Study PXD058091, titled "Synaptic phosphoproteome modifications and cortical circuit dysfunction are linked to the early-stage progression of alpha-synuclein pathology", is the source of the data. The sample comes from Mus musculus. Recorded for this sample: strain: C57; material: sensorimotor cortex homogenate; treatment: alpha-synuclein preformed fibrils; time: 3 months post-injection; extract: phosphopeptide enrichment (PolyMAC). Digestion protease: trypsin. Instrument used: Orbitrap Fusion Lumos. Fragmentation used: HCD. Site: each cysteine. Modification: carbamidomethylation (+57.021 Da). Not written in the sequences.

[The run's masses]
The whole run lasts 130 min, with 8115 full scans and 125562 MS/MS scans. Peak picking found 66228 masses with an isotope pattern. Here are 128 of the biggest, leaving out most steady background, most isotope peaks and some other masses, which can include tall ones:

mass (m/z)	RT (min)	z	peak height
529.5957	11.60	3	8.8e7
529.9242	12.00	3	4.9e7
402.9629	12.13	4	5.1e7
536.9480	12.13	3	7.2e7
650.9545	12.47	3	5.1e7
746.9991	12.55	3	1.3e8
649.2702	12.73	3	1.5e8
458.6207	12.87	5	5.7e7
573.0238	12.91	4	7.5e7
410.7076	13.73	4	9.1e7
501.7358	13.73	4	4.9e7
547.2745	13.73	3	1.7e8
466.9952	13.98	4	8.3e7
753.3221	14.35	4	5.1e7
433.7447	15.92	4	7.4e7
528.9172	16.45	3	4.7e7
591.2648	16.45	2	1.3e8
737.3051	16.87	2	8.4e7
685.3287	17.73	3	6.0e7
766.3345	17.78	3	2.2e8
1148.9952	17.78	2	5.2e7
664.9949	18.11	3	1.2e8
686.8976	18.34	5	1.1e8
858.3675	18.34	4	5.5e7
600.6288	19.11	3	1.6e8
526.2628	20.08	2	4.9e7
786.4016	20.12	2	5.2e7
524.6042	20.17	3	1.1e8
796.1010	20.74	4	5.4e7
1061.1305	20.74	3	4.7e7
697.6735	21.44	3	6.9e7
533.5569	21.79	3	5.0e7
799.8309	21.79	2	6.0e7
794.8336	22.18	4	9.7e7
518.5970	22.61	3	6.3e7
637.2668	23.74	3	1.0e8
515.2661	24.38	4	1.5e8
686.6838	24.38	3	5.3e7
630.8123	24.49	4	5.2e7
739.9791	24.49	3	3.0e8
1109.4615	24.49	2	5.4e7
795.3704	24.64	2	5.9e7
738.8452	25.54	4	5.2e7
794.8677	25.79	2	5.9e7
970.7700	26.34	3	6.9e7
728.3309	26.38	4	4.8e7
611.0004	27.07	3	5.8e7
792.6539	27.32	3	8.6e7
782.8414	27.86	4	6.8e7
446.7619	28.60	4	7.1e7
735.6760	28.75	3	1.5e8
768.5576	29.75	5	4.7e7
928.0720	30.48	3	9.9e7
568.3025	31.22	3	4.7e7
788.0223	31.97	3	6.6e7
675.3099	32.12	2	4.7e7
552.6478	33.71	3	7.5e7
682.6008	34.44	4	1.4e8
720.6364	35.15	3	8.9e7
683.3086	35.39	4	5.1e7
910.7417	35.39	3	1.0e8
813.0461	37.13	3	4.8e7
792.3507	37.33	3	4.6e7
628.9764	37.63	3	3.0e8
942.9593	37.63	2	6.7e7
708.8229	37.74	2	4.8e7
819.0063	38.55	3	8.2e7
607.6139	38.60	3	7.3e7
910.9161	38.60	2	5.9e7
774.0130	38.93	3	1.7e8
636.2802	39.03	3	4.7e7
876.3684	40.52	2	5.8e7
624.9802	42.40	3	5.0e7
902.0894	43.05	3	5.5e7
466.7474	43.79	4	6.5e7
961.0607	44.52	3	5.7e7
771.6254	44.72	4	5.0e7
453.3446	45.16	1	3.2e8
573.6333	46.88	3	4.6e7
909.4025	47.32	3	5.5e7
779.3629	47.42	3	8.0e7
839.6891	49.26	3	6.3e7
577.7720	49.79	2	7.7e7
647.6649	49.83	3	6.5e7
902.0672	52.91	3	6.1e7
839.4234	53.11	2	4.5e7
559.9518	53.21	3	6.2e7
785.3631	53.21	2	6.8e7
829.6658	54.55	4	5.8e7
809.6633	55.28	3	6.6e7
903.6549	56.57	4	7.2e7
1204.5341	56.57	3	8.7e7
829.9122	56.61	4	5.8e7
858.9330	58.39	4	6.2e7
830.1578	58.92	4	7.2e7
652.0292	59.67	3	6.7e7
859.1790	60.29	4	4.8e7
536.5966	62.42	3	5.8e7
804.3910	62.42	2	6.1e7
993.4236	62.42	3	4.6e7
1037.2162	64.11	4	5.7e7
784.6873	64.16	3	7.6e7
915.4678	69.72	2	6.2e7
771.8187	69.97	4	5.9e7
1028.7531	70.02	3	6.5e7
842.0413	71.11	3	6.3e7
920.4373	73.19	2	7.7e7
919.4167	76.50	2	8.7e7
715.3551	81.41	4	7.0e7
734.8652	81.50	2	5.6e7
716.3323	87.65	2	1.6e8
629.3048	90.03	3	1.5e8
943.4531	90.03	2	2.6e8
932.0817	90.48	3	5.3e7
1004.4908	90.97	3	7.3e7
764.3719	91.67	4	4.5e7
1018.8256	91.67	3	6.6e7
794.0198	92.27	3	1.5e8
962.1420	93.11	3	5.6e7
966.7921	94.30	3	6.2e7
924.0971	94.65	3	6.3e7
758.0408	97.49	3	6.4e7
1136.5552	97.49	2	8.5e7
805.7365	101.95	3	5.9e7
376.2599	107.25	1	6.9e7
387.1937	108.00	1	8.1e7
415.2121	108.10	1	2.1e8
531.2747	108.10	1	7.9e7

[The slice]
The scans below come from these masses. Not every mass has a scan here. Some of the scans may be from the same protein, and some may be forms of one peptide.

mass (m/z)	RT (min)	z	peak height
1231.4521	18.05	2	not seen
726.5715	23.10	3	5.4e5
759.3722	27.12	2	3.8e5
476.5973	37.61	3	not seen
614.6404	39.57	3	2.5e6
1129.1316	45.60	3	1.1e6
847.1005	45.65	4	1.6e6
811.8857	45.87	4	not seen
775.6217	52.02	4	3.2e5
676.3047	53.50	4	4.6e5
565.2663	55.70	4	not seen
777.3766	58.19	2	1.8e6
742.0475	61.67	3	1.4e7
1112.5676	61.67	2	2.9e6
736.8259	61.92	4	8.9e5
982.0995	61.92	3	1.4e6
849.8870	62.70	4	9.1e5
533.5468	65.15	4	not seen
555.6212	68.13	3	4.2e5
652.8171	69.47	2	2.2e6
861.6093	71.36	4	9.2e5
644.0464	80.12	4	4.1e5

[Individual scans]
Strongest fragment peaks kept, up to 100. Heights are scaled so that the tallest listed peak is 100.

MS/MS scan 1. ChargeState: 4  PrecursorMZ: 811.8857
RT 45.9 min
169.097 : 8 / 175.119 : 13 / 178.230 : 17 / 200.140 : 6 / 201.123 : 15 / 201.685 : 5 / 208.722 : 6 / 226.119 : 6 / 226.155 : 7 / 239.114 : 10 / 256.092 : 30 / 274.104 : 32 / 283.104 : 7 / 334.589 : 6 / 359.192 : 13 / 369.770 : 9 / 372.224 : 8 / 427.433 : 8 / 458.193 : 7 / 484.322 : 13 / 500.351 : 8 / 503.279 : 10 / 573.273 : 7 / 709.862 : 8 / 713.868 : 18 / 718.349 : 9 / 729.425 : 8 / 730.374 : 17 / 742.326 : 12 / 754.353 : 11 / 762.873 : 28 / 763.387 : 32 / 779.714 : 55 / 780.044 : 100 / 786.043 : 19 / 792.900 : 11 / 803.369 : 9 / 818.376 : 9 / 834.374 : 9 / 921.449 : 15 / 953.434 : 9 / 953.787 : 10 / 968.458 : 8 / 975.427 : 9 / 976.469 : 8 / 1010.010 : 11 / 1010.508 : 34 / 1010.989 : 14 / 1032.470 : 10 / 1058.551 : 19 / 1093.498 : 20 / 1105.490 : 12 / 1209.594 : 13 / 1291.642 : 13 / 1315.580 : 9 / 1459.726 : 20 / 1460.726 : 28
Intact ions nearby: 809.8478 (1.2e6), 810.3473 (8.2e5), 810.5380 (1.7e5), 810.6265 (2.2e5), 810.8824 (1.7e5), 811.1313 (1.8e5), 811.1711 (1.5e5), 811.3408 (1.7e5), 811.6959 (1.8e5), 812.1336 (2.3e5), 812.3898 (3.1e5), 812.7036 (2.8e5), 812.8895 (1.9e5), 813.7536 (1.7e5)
Sequences that fit:
  ASDIPSSDAKSS(ph)PPVEHPAGTSTTDNDVIIR, 0.60
  ASDIPS(ph)SDAKSSPPVEHPAGTSTTDNDVIIR, 0.10
  ASDIPSSDAKS(ph)SPPVEHPAGTSTTDNDVIIR, 0.10
  ASDIPSS(ph)DAKSSPPVEHPAGTSTTDNDVIIR, 0.10
The peaks do not settle the modification site.
Protein: Ankycorbin (Rai14, Q9EP71)
Fragment matches (top candidate):
- 175.119: y1
- 226.119: internal PAG
- 256.092: b3-18
- 274.104: b3
- 500.351: y4
- 729.425: y6
- 730.374: y14^2
- 953.434: y27^3
- 1010.010: y19^2
- 1093.498: y20^2
- 1291.642: y12
- 1315.580: b26^2
- 1459.726: y14
- 1460.726: y14 13C

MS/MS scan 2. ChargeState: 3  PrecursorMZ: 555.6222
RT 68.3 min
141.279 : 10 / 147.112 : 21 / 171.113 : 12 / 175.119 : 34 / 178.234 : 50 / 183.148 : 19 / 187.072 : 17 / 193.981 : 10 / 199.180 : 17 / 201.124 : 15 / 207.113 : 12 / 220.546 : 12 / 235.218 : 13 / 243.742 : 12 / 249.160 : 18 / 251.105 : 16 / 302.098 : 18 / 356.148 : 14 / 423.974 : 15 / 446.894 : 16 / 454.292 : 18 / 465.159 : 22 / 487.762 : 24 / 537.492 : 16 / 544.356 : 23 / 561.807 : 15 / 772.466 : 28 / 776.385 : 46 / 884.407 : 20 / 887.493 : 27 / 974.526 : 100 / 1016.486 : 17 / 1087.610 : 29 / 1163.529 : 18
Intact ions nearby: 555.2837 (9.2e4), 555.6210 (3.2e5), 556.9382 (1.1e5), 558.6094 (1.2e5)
Sequences that fit:
  IGEDYISDLDQLRK, 0.99
Protein: Glycogen phosphorylase, muscle form (Pygm, Q9WUB3)
Fragment matches:
- 147.112: y1
- 171.113: b2
- 187.072: internal GE
- 201.124: internal IS
- 302.098: internal GED
- 465.159: internal GEDY
- 487.762: y8^2
- 544.356: y4
- 772.466: y6
- 776.385: y13^2
- 887.493: y7
- 974.526: y8
- 1087.610: y9

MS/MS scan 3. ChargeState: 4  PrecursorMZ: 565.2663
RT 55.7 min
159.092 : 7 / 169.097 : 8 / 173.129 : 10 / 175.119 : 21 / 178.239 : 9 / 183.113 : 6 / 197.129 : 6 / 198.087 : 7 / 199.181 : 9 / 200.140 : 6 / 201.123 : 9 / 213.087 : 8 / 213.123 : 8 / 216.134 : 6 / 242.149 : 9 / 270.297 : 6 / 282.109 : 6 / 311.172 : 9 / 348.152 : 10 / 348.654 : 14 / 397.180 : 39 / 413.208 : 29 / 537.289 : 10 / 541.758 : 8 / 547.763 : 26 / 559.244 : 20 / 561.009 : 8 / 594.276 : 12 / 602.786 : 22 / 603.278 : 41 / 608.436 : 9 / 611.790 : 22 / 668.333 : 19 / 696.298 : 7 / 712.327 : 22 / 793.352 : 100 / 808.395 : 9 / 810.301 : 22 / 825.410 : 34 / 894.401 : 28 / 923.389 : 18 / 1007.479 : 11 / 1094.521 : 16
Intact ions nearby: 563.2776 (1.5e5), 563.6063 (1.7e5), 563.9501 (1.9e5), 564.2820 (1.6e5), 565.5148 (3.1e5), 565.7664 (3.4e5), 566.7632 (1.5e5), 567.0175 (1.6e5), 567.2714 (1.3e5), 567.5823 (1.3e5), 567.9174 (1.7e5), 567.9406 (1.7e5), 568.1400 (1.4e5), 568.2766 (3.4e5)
Sequences that fit:
  SKS(ph)DPSQLIQSLTPHSCHR, 0.60
  SKSDPS(ph)QLIQSLTPHSCHR, 0.30
The peaks do not settle the modification site.
Protein: Tumor necrosis factor alpha-induced protein 3 (Tnfaip3, Q60769)
Fragment matches (top candidate):
- 173.129: internal SL-28
- 175.119: y1
- 183.113: internal SL-18
- 201.123: internal SL
- 213.087: internal DP
- 216.134: b2
- 242.149: internal QL
- 348.654: y5^2
- 397.180: y6^2
- 413.208: b8-98^2
- 547.763: y9^2
- 559.244: y4
- 561.009: precursor-17^4
- 602.786: y10-18^2
- 603.278: y10-17^2
- 611.790: y10^2
- 668.333: y11^2
- 696.298: y5
- 712.327: b7-98
- 793.352: y6
- 810.301: b7
- 825.410: b8-98
- 894.401: y7
- 923.389: b8
- 1007.479: y8
- 1094.521: y9

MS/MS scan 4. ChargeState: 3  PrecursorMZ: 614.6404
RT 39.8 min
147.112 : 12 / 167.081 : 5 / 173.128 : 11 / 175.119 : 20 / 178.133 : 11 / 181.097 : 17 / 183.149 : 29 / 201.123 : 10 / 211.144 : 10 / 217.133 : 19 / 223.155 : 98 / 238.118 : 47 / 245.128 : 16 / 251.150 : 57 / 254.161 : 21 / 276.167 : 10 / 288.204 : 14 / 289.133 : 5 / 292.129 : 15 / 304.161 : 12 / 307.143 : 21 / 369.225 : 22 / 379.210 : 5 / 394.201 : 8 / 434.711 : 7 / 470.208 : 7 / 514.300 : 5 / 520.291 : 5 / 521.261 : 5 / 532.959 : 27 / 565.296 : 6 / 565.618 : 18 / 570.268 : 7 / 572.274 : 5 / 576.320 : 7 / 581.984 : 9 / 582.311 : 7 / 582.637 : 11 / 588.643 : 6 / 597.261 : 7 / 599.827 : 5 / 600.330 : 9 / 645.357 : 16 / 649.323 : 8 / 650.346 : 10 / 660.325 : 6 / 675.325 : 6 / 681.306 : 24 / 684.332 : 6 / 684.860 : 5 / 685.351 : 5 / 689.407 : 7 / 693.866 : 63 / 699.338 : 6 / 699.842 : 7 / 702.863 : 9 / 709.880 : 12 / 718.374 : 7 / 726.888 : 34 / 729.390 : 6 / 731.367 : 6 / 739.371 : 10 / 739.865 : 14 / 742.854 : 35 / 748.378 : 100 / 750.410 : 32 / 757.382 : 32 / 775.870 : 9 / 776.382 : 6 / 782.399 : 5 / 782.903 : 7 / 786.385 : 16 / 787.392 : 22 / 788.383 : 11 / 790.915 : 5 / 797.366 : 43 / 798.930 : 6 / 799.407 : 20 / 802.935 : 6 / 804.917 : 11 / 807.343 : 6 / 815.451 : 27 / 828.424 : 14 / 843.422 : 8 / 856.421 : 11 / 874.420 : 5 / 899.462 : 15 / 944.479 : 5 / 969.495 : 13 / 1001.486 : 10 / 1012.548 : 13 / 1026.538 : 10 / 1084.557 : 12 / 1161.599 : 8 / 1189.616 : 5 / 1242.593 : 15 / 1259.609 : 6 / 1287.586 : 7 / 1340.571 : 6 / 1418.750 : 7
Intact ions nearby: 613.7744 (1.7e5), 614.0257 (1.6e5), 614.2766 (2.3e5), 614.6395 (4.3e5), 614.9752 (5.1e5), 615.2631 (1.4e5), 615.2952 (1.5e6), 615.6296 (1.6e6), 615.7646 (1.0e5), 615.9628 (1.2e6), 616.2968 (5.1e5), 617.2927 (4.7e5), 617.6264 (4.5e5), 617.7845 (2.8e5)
Sequences that fit:
  FPISTTKIS(ph)PKEEER, 0.90
  FPISTT(ph)KISPKEEER, 0.05
The peaks do not settle the modification site.
Protein: Protein phosphatase 1 regulatory subunit 12A (Ppp1r12a, Q9DBR7)
Fragment matches (top candidate):
- 175.119: y1
- 217.133: a2
- 245.128: b2
- 304.161: y2
- 394.201: y6^2
- 565.618: y14^3
- 581.984: precursor-98^3
- 599.827: y10-98^2
- 650.346: y11-98^2
- 693.866: y12-98^2
- 699.338: y11^2
- 699.842: y11^2 13C
- 742.854: y12^2
- 750.410: y13-98^2
- 787.392: y6
- 798.930: y14-98^2
- 856.421: y7-98
- 969.495: y8-98

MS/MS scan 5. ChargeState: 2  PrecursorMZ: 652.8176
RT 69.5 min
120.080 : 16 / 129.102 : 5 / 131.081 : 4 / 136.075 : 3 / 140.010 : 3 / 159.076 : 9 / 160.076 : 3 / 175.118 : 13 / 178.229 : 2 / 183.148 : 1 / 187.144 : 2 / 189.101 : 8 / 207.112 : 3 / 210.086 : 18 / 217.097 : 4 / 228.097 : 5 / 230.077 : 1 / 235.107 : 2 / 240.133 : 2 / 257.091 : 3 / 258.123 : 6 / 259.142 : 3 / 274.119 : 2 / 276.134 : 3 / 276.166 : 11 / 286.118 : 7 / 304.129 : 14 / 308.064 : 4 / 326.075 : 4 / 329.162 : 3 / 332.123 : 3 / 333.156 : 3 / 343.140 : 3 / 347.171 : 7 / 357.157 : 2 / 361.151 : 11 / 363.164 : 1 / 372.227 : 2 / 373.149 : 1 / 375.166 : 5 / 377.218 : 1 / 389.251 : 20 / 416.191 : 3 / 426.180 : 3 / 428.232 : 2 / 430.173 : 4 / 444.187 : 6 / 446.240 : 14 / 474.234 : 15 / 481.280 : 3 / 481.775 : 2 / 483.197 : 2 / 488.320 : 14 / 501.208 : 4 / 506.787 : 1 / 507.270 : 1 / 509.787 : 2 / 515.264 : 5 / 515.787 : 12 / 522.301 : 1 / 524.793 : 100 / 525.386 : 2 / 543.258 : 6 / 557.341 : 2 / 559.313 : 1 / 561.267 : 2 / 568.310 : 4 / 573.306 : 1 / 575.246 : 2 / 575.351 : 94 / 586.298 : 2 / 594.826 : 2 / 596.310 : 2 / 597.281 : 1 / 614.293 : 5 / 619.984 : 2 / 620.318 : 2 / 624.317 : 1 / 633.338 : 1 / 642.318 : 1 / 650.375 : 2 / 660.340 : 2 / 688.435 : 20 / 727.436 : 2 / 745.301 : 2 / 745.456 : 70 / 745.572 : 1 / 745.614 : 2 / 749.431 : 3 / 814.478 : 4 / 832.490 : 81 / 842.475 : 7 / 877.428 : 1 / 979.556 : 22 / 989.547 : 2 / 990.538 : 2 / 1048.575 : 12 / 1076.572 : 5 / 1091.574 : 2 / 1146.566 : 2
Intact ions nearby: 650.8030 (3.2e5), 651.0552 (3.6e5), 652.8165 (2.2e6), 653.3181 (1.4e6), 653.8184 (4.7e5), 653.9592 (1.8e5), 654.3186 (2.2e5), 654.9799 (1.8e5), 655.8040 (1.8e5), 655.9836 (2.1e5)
Sequences that fit:
  ASS(ph)FSGISVLTR, 0.99
Protein: R3H domain containing 1 (R3hdm1, E9Q9Q2)
Fragment matches:
- 120.080: Imm-F
- 131.081: a2
- 159.076: b2
- 175.118: y1
- 207.112: internal FS-28
- 217.097: internal FS-18
- 228.097: b3-98
- 235.107: internal FS
- 259.142: y2-17
- 276.166: y2
- 308.064: b3-18
- 326.075: b3
- 372.227: y3-17
- 375.166: b4-98
- 389.251: y3
- 481.280: y9-18^2
- 488.320: y4
- 524.793: y10-98^2
- 557.341: y5-18
- 568.310: y11-98^2
- 575.351: y5
- 688.435: y6
- 745.456: y7
- 814.478: y8-18
- 832.490: y8
- 979.556: y9
- 1048.575: y10-98

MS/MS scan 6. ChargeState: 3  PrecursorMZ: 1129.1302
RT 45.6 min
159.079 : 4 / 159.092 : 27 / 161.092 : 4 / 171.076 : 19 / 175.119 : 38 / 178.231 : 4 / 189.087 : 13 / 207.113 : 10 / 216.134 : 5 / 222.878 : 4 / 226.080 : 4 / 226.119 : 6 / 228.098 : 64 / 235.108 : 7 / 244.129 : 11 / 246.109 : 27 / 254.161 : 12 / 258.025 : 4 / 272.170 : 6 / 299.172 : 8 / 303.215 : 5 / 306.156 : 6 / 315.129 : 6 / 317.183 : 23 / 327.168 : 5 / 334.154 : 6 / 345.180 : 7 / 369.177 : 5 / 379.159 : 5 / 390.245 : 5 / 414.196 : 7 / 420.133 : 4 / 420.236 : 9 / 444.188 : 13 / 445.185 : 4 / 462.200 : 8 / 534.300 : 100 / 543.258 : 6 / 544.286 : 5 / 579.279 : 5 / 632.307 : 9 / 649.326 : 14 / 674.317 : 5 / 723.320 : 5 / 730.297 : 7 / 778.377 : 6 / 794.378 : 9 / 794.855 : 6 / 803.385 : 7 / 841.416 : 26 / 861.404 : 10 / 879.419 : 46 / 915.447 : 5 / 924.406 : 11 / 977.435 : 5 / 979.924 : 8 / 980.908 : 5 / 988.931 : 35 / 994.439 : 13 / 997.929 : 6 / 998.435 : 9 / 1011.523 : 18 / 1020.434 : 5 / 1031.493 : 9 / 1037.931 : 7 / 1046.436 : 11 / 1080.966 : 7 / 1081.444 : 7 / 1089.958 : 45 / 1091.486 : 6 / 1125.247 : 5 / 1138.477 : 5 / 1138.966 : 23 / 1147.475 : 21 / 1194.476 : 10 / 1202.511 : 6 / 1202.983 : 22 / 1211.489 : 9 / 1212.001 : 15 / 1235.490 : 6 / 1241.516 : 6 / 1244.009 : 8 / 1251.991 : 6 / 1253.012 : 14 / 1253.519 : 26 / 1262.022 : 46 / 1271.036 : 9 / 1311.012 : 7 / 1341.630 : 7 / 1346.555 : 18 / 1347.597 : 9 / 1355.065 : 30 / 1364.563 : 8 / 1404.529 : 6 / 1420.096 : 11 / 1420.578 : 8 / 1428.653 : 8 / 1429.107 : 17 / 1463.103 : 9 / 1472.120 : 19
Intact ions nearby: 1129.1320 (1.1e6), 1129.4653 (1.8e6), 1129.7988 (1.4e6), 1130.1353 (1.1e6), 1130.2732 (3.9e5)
Sequences that fit:
  STGVSFWTQDSDENEQERQS(ph)DTEDGSSKR, 0.99
Protein: Protein phosphatase 1 regulatory subunit 12A (Ppp1r12a, Q9DBR7)
Fragment matches:
- 159.092: Imm-W
- 161.092: a2
- 171.076: b2-18
- 175.119: y1
- 189.087: b2
- 207.113: internal SF-28
- 216.134: internal SK
- 226.119: internal GVS-18
- 228.098: b3-18
- 235.108: internal SF
- 244.129: internal GVS
- 246.109: b3
- 303.215: y2
- 317.183: a4
- 327.168: b4-18
- 334.154: internal FW
- 345.180: b4
- 390.245: y3
- 414.196: b5-18
- 534.300: y5
- 579.279: b6
- 632.307: y6-17
- 649.326: y6
- 674.317: y12-98^2
- 778.377: y7
- 861.404: y8-18
- 879.419: y8
- 924.406: y16-98^2
- 977.435: b9-17
- 988.931: y17-98^2
- 994.439: y9
- 1037.931: y17^2
- 1046.436: y18-98^2
- 1089.958: y19-98^2
- 1091.486: b10-18
- 1138.966: y19^2
- 1147.475: b20-98^2
- 1211.489: y21-98^2
- 1212.001: y21-98^2 13C
- 1251.991: y21-17^2
- 1262.022: y22-98^2
- 1311.012: y22^2
- 1355.065: y23-98^2
- 1472.120: y25-98^2

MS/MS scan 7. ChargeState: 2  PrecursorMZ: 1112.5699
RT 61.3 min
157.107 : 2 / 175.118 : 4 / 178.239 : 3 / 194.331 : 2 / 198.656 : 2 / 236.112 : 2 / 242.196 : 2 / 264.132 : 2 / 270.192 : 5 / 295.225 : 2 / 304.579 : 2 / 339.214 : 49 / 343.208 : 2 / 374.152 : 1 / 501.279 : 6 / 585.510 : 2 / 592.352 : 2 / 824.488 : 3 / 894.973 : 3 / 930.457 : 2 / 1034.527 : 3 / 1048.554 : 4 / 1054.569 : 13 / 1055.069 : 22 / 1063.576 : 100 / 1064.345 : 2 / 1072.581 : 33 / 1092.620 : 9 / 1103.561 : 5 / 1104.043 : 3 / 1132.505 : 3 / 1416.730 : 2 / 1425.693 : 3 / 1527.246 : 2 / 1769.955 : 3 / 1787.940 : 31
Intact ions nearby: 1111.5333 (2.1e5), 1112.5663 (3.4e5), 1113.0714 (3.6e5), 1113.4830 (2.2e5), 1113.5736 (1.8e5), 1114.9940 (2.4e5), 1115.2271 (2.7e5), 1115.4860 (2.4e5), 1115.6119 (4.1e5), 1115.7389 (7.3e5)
Sequences that fit:
  RLS(ph)PPGGSGSGVPGGGPLLPTAGR, 0.90
Protein: Neuroligin-2 (Nlgn2, Q69ZK9)
Fragment matches:
- 157.107: y1-18
- 175.118: y1
- 242.196: a2
- 270.192: b2
- 339.214: b3-98
- 501.279: y5
- 824.488: y8
- 1034.527: y23^2
- 1063.576: precursor-98^2
- 1092.620: y12
- 1103.561: precursor-18^2
- 1104.043: precursor-17^2
- 1132.505: b12
- 1769.955: y21-18
- 1787.940: y21

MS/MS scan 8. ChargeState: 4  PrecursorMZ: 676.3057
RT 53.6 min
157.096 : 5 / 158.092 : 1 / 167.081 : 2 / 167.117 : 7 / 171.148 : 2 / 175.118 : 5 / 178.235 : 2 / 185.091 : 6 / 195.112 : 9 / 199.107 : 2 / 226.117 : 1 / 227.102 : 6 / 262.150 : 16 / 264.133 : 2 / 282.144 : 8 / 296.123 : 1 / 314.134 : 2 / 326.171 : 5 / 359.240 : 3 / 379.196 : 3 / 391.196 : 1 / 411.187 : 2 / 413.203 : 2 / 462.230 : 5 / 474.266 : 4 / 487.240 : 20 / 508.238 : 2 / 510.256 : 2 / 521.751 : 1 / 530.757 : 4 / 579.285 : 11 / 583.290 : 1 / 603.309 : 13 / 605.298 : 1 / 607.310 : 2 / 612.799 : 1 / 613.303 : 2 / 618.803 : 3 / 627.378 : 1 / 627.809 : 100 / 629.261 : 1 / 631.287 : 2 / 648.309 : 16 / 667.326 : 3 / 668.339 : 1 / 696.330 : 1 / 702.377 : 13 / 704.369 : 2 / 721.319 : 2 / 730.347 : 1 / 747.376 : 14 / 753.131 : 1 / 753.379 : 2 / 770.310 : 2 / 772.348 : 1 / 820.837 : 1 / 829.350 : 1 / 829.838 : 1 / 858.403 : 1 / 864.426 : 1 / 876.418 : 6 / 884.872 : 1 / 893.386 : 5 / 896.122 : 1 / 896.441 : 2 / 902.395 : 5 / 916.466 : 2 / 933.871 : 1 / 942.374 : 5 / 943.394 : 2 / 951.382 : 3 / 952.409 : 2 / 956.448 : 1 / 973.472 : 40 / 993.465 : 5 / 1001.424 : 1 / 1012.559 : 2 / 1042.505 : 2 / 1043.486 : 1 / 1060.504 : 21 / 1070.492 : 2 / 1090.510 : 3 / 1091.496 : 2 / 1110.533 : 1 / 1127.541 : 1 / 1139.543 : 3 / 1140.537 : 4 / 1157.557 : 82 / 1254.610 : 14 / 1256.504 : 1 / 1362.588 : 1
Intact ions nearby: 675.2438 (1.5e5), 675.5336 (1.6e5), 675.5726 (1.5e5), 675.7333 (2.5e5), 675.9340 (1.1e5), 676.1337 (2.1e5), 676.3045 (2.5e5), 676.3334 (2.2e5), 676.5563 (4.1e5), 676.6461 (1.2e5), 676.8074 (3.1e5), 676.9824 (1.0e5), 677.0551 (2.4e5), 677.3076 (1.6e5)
Sequences that fit:
  EGSVS(ph)PKEDGAHPADTQDVVEDALR, 0.65
  EGS(ph)VSPKEDGAHPADTQDVVEDALR, 0.20
The peaks do not settle the modification site.
Protein: Thioredoxin-related transmembrane protein 4 (Tmx4, Q8C0L0)
Fragment matches (top candidate):
- 158.092: y1-17
- 175.118: y1
- 359.240: y3
- 474.266: y4
- 603.309: y5
- 702.377: y6
- 770.310: b15-18^2
- 820.837: b16-18^2
- 829.838: b16^2
- 902.395: b18-98^2
- 916.466: y8
- 942.374: b18-18^2
- 951.382: b18^2
- 1256.504: b12-18

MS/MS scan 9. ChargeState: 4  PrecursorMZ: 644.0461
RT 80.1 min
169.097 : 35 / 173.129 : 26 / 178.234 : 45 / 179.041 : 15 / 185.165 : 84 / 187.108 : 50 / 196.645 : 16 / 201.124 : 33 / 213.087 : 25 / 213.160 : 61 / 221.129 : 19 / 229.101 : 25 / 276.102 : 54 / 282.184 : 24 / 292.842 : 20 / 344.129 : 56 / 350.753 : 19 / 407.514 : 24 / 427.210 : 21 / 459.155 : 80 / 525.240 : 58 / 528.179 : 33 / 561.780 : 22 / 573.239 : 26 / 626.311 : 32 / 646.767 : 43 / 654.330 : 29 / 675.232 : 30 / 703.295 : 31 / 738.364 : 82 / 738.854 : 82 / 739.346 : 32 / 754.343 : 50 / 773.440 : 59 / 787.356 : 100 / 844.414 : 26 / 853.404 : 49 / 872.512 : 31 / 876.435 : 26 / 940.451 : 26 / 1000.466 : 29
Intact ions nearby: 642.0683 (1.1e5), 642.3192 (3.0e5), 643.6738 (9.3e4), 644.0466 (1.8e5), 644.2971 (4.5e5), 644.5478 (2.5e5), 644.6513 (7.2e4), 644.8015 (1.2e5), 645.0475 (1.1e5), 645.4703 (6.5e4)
Sequences that fit:
  LVLPMDDSEPALNSLDDTRHS(ph)PA, 0.40
  LVLPMDDSEPALNS(ph)LDDTRHSPA, 0.15
The peaks do not settle the modification site.
Protein: Sodium/hydrogen exchanger 6 (Slc9a6, A1L3P4), if the peptide is right
Fragment matches (top candidate):
- 169.097: y2-18
- 185.165: a2
- 187.108: y2
- 213.160: b2
- 282.184: internal PAL
- 344.129: internal PMD
- 459.155: internal PMDD
- 525.240: y14^3
- 646.767: y11^2
- 675.232: internal PMDDSE
- 738.364: y14-98^2
- 787.356: y14^2
- 1000.466: b9

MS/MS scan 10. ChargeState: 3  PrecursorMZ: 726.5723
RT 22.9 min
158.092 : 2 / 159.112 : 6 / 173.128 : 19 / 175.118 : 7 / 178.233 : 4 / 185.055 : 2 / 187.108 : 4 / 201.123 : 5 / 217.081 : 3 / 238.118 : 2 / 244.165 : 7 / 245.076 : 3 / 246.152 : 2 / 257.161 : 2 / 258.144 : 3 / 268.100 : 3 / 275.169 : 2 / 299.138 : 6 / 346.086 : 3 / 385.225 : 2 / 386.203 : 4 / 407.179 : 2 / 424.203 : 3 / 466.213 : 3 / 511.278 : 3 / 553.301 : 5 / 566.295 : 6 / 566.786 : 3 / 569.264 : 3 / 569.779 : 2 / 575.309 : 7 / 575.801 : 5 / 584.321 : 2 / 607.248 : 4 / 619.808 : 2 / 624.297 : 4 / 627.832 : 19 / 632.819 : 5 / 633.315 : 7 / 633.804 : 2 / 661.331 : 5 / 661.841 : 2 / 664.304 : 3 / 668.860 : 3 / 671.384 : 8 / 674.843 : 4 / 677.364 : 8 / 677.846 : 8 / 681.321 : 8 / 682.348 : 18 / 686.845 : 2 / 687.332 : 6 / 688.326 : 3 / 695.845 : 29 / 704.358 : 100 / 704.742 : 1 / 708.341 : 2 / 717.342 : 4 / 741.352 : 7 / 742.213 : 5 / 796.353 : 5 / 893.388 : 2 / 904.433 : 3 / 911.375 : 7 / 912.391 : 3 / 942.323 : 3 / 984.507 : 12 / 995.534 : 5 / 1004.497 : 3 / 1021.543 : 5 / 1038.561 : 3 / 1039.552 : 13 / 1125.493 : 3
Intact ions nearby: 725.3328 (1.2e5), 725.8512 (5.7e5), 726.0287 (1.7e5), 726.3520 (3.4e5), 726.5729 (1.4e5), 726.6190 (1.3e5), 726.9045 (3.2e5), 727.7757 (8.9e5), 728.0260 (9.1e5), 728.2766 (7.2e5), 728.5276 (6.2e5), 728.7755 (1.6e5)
Sequences that fit:
  SLDS(ph)DES(ph)EDEDDDYQQK, 0.80
Protein: 28 kDa heat- and acid-stable phosphoprotein (Pdap1, Q3UHX2), if the peptide is right
Fragment matches:
- 173.128: a2
- 201.123: b2
- 257.161: y2-18
- 258.144: y2-17
- 275.169: y2
- 386.203: y3-17
- 566.295: y4
- 664.304: y5-17
- 681.321: y5
- 796.353: y6
- 911.375: y7

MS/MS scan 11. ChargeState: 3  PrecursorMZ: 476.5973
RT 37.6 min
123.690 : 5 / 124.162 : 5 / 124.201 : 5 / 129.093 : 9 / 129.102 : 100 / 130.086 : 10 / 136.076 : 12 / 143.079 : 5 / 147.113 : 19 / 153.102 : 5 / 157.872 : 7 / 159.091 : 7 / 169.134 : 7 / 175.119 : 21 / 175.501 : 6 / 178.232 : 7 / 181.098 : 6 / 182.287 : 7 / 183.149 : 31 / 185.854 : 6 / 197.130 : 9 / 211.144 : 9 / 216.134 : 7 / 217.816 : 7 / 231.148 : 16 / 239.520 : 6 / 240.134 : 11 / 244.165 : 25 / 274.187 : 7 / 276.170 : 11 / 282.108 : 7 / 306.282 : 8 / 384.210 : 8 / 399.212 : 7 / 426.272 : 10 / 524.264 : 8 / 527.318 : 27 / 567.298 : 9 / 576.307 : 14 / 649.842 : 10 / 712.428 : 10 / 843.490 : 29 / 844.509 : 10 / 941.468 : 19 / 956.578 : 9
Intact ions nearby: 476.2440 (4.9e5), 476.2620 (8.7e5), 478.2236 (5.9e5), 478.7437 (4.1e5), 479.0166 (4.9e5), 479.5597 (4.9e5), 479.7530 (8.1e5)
Sequences that fit:
  KFPISTTKIS(ph)PK selected as M+1, 0.85
  KFPISTT(ph)KISPK selected as M+1, 0.05
The peaks do not settle the modification site.
Protein: Protein phosphatase 1 regulatory subunit 12A (Ppp1r12a, Q9DBR7)
Fragment matches (top candidate):
- 129.102: y1-18
- 130.086: y1-17
- 147.113: y1
- 244.165: y2
- 276.170: b2
- 426.272: y4-98
- 527.318: y10-98^2
- 567.298: y10-18^2
- 576.307: y10^2
- 649.842: y11^2
- 843.490: y8-98
- 941.468: y8
- 956.578: y9-98

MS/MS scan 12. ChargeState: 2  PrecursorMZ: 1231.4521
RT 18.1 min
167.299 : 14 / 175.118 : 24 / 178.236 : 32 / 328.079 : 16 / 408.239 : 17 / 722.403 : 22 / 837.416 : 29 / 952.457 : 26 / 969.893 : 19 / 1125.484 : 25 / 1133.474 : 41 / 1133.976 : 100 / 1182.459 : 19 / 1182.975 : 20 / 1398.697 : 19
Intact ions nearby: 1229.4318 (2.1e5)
Sequences that fit:
  KSLDS(ph)DES(ph)EDEDDDYQQKR, 0.20
  KS(ph)LDS(ph)DESEDEDDDYQQKR, 0.20
  KS(ph)LDSDES(ph)EDEDDDYQQKR, 0.20
The peaks do not settle the modification site.
Protein: 28 kDa heat- and acid-stable phosphoprotein (Pdap1, Q3UHX2), if the peptide is right
Fragment matches (top candidate):
- 175.118: y1
- 722.403: y5
- 837.416: y6
- 952.457: y7
- 1182.459: precursor-98^2

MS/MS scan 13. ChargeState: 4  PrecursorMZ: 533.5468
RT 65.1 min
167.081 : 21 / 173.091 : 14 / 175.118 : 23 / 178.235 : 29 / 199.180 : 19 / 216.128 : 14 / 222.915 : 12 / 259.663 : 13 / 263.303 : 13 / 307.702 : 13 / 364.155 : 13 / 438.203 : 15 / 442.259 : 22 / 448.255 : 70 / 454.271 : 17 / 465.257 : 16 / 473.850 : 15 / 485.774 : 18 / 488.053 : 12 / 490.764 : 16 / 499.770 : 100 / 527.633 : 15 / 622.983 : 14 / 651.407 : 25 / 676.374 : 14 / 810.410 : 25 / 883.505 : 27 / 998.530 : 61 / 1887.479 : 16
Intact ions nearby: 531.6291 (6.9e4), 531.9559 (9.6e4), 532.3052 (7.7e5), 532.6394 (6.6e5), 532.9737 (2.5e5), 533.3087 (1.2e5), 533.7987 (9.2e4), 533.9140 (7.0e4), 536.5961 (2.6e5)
Sequences that fit:
  LITAIGDVVNHDPAVGDRLR, 0.60
Protein: Glycogen phosphorylase, muscle form (Pygm, Q9WUB3), if the peptide is right
Fragment matches:
- 173.091: internal TA
- 175.118: y1
- 199.180: a2
- 442.259: y8^2
- 490.764: y9-18^2
- 499.770: y9^2
- 810.410: y15^2
- 883.505: y8
- 998.530: y9

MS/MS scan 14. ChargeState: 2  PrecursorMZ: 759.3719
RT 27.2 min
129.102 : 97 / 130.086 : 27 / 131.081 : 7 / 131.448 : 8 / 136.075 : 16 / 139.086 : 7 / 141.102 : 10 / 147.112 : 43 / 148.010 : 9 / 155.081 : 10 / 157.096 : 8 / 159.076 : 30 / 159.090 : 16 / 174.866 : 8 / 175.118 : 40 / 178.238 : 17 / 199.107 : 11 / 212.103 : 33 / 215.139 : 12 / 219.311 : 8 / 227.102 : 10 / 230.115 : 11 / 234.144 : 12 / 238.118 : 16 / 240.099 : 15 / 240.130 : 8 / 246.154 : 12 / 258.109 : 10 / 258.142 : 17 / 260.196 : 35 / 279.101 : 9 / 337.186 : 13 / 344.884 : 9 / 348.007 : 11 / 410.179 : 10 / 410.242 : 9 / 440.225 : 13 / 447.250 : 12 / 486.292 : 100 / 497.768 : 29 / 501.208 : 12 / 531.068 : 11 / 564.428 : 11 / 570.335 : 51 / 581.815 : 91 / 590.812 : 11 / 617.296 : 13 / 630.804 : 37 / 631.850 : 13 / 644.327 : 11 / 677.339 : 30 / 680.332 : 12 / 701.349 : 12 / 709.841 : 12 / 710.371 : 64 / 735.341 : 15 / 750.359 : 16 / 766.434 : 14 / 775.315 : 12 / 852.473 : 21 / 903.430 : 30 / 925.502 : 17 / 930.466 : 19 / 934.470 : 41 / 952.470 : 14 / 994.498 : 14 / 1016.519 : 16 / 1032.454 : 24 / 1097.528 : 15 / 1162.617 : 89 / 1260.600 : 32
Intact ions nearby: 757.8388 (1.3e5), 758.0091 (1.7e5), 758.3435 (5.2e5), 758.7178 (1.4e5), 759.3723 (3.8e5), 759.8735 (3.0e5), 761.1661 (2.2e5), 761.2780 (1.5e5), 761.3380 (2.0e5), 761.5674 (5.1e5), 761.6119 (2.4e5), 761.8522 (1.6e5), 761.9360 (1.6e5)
Sequences that fit:
  SAVPAS(ph)PARDPELK, 0.99
Protein: Distal membrane-arm assembly complex protein 1 (Dmac1, Q9CQ00)
Fragment matches:
- 129.102: y1-18
- 130.086: y1-17
- 131.081: a2
- 147.112: y1
- 159.076: b2
- 199.107: internal PE-28
- 227.102: internal PE
- 240.130: b3-18
- 258.142: b3
- 260.196: y2
- 337.186: b4-18
- 440.225: internal PARD
- 486.292: y4
- 497.768: y9-98^2
- 581.815: y11-98^2
- 630.804: y11^2
- 680.332: y12^2
- 710.371: precursor-98^2
- 750.359: precursor-18^2
- 925.502: y8
- 934.470: b10-98
- 1032.454: b10
- 1162.617: y11-98
- 1260.600: y11

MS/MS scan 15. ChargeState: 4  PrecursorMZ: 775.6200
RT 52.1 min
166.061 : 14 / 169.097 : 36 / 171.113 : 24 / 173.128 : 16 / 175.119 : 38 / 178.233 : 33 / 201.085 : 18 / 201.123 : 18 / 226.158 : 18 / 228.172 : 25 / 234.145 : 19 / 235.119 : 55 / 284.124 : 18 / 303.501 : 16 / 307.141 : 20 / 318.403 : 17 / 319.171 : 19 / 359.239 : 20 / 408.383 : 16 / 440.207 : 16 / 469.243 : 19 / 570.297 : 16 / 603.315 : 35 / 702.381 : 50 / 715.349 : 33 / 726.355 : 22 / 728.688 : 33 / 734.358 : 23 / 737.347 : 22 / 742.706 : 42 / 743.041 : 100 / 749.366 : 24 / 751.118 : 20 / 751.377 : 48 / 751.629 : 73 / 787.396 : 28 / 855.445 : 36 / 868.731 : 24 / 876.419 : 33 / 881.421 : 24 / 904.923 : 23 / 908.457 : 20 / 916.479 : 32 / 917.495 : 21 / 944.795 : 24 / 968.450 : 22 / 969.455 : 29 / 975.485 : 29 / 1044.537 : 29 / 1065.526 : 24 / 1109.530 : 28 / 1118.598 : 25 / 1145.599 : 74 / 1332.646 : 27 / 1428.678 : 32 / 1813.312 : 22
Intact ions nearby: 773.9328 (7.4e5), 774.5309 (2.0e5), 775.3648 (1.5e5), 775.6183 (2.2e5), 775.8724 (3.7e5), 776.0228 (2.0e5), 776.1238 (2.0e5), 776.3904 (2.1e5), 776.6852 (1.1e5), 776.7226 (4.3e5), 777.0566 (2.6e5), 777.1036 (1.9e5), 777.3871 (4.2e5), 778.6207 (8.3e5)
Sequences that fit:
  AVVKEGSVS(ph)PKEDGAHPADTQDVVEDALR, 0.70
  AVVKEGS(ph)VSPKEDGAHPADTQDVVEDALR, 0.20
The peaks do not settle the modification site.
Protein: Thioredoxin-related transmembrane protein 4 (Tmx4, Q8C0L0)
Fragment matches (top candidate):
- 171.113: b2
- 175.119: y1
- 284.124: internal PAD
- 359.239: y3
- 603.315: y5
- 702.381: y6
- 751.118: precursor-98^4
- 787.396: b16-98^2
- 876.419: b17-17^2
- 904.923: y17^2
- 916.479: y8
- 969.455: y18^2
- 1044.537: y9
- 1145.599: y10
- 1428.678: y13

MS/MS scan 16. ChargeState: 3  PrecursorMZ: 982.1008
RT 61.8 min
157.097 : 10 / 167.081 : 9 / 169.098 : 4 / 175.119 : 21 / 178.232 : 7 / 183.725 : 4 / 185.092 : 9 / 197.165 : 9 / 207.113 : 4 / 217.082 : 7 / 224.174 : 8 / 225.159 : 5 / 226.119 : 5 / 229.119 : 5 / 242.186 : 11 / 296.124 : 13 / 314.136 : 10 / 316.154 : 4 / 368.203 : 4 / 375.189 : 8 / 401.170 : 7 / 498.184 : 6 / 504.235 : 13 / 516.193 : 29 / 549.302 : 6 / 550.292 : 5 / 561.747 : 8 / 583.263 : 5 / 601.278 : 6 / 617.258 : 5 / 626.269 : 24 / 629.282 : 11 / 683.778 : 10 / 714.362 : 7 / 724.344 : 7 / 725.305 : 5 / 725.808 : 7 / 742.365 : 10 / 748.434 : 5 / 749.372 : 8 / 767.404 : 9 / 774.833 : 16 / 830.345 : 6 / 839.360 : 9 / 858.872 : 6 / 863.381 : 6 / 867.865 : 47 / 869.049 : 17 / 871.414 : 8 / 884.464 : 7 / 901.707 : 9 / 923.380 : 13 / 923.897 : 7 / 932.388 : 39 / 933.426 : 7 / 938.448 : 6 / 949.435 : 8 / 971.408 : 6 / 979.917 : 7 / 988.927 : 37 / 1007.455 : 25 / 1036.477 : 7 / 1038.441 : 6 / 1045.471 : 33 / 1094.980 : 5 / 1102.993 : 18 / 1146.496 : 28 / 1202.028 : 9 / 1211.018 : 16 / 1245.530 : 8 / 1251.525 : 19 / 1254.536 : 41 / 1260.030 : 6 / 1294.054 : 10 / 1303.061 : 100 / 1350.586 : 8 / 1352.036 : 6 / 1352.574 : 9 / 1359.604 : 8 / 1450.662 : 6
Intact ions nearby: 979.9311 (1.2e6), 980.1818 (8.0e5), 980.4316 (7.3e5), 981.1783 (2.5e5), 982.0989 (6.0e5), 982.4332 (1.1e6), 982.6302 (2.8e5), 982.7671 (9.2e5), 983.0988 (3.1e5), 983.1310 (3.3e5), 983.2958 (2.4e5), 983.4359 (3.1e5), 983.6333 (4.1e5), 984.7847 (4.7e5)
Sequences that fit:
  KLPSESDLLEGEVT(ph)DEDEEAEMSRR, 0.99
Protein: Inactive phospholipase C-like protein 1 (Plcl1, Q3USB7)
Fragment matches:
- 157.097: internal PS-28
- 167.081: internal PS-18
- 175.119: y1
- 185.092: internal PS
- 217.082: internal SE
- 224.174: b2-18
- 225.159: b2-17
- 229.119: internal DL
- 242.186: b2
- 296.124: internal PSE-18
- 314.136: internal PSE
- 375.189: y6^2
- 504.235: y8^2
- 516.193: internal PSESD
- 561.747: y9^2
- 617.258: y10-18^2
- 626.269: y10^2
- 629.282: internal PSESDL
- 683.778: y11^2
- 725.305: y12-98^2
- 725.808: y12-98^2 13C
- 749.372: y6
- 774.833: y13-98^2
- 839.360: y14-98^2
- 867.865: y15-98^2
- 901.707: y23^3
- 932.388: y16-98^2
- 949.435: precursor-98^3
- 988.927: y17-98^2
- 1007.455: y8
- 1045.471: y18-98^2
- 1102.993: y19-98^2
- 1146.496: y20-98^2
- 1211.018: y21-98^2
- 1251.525: y10
- 1254.536: y22-98^2
- 1303.061: y23-98^2
- 1352.036: y23^2
- 1359.604: y24-98^2

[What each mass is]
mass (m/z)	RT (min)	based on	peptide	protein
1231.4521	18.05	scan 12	KSLDS(ph)DES(ph)EDEDDDYQQKR (only a guess)	Pdap1, if the peptide is right
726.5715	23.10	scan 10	SLDS(ph)DES(ph)EDEDDDYQQK (uncertain)	Pdap1, if the peptide is right
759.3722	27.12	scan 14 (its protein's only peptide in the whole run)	SAVPAS(ph)PARDPELK	Dmac1 (rests on one peptide)
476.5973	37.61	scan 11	KFPISTTKIS(ph)PK selected as M+1 (site uncertain)	Ppp1r12a
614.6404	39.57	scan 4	FPISTTKIS(ph)PKEEER (site uncertain)	Ppp1r12a
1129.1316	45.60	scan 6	STGVSFWTQDSDENEQERQS(ph)DTEDGSSKR	Ppp1r12a
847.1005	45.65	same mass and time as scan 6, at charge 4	STGVSFWTQDSDENEQERQS(ph)DTEDGSSKR	Ppp1r12a
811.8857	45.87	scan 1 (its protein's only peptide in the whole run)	ASDIPSSDAKSS(ph)PPVEHPAGTSTTDNDVIIR (site uncertain)	Rai14 (rests on one peptide)
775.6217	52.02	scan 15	AVVKEGSVS(ph)PKEDGAHPADTQDVVEDALR (site uncertain)	Tmx4
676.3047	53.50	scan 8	EGSVS(ph)PKEDGAHPADTQDVVEDALR (site uncertain)	Tmx4
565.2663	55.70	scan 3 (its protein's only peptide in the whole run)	SKS(ph)DPSQLIQSLTPHSCHR (site uncertain)	Tnfaip3 (rests on one peptide)
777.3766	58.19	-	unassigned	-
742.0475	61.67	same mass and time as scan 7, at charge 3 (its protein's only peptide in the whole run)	RLS(ph)PPGGSGSGVPGGGPLLPTAGR	Nlgn2 (rests on one peptide)
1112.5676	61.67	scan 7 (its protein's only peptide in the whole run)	RLS(ph)PPGGSGSGVPGGGPLLPTAGR	Nlgn2 (rests on one peptide)
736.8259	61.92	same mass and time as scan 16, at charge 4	KLPSESDLLEGEVT(ph)DEDEEAEMSRR	Plcl1
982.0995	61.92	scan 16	KLPSESDLLEGEVT(ph)DEDEEAEMSRR	Plcl1
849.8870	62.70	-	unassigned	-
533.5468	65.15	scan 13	LITAIGDVVNHDPAVGDRLR (uncertain)	Pygm, if the peptide is right
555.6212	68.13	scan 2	IGEDYISDLDQLRK	Pygm
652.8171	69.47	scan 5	ASS(ph)FSGISVLTR	R3hdm1
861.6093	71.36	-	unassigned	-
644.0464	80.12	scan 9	LVLPMDDSEPALNSLDDTRHS(ph)PA (only a guess)	Slc9a6, if the peptide is right

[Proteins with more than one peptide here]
- Scans 4, 6 and 11: 3 peptides of Protein phosphatase 1 regulatory subunit 12A (Ppp1r12a, Q9DBR7). These scans cover residues 413-428 and 851-879 of its 1029 residues.
- Scans 8 and 15: 2 peptides of Thioredoxin-related transmembrane protein 4 (Tmx4, Q8C0L0). These scans cover residues 296-324 of its 335 residues.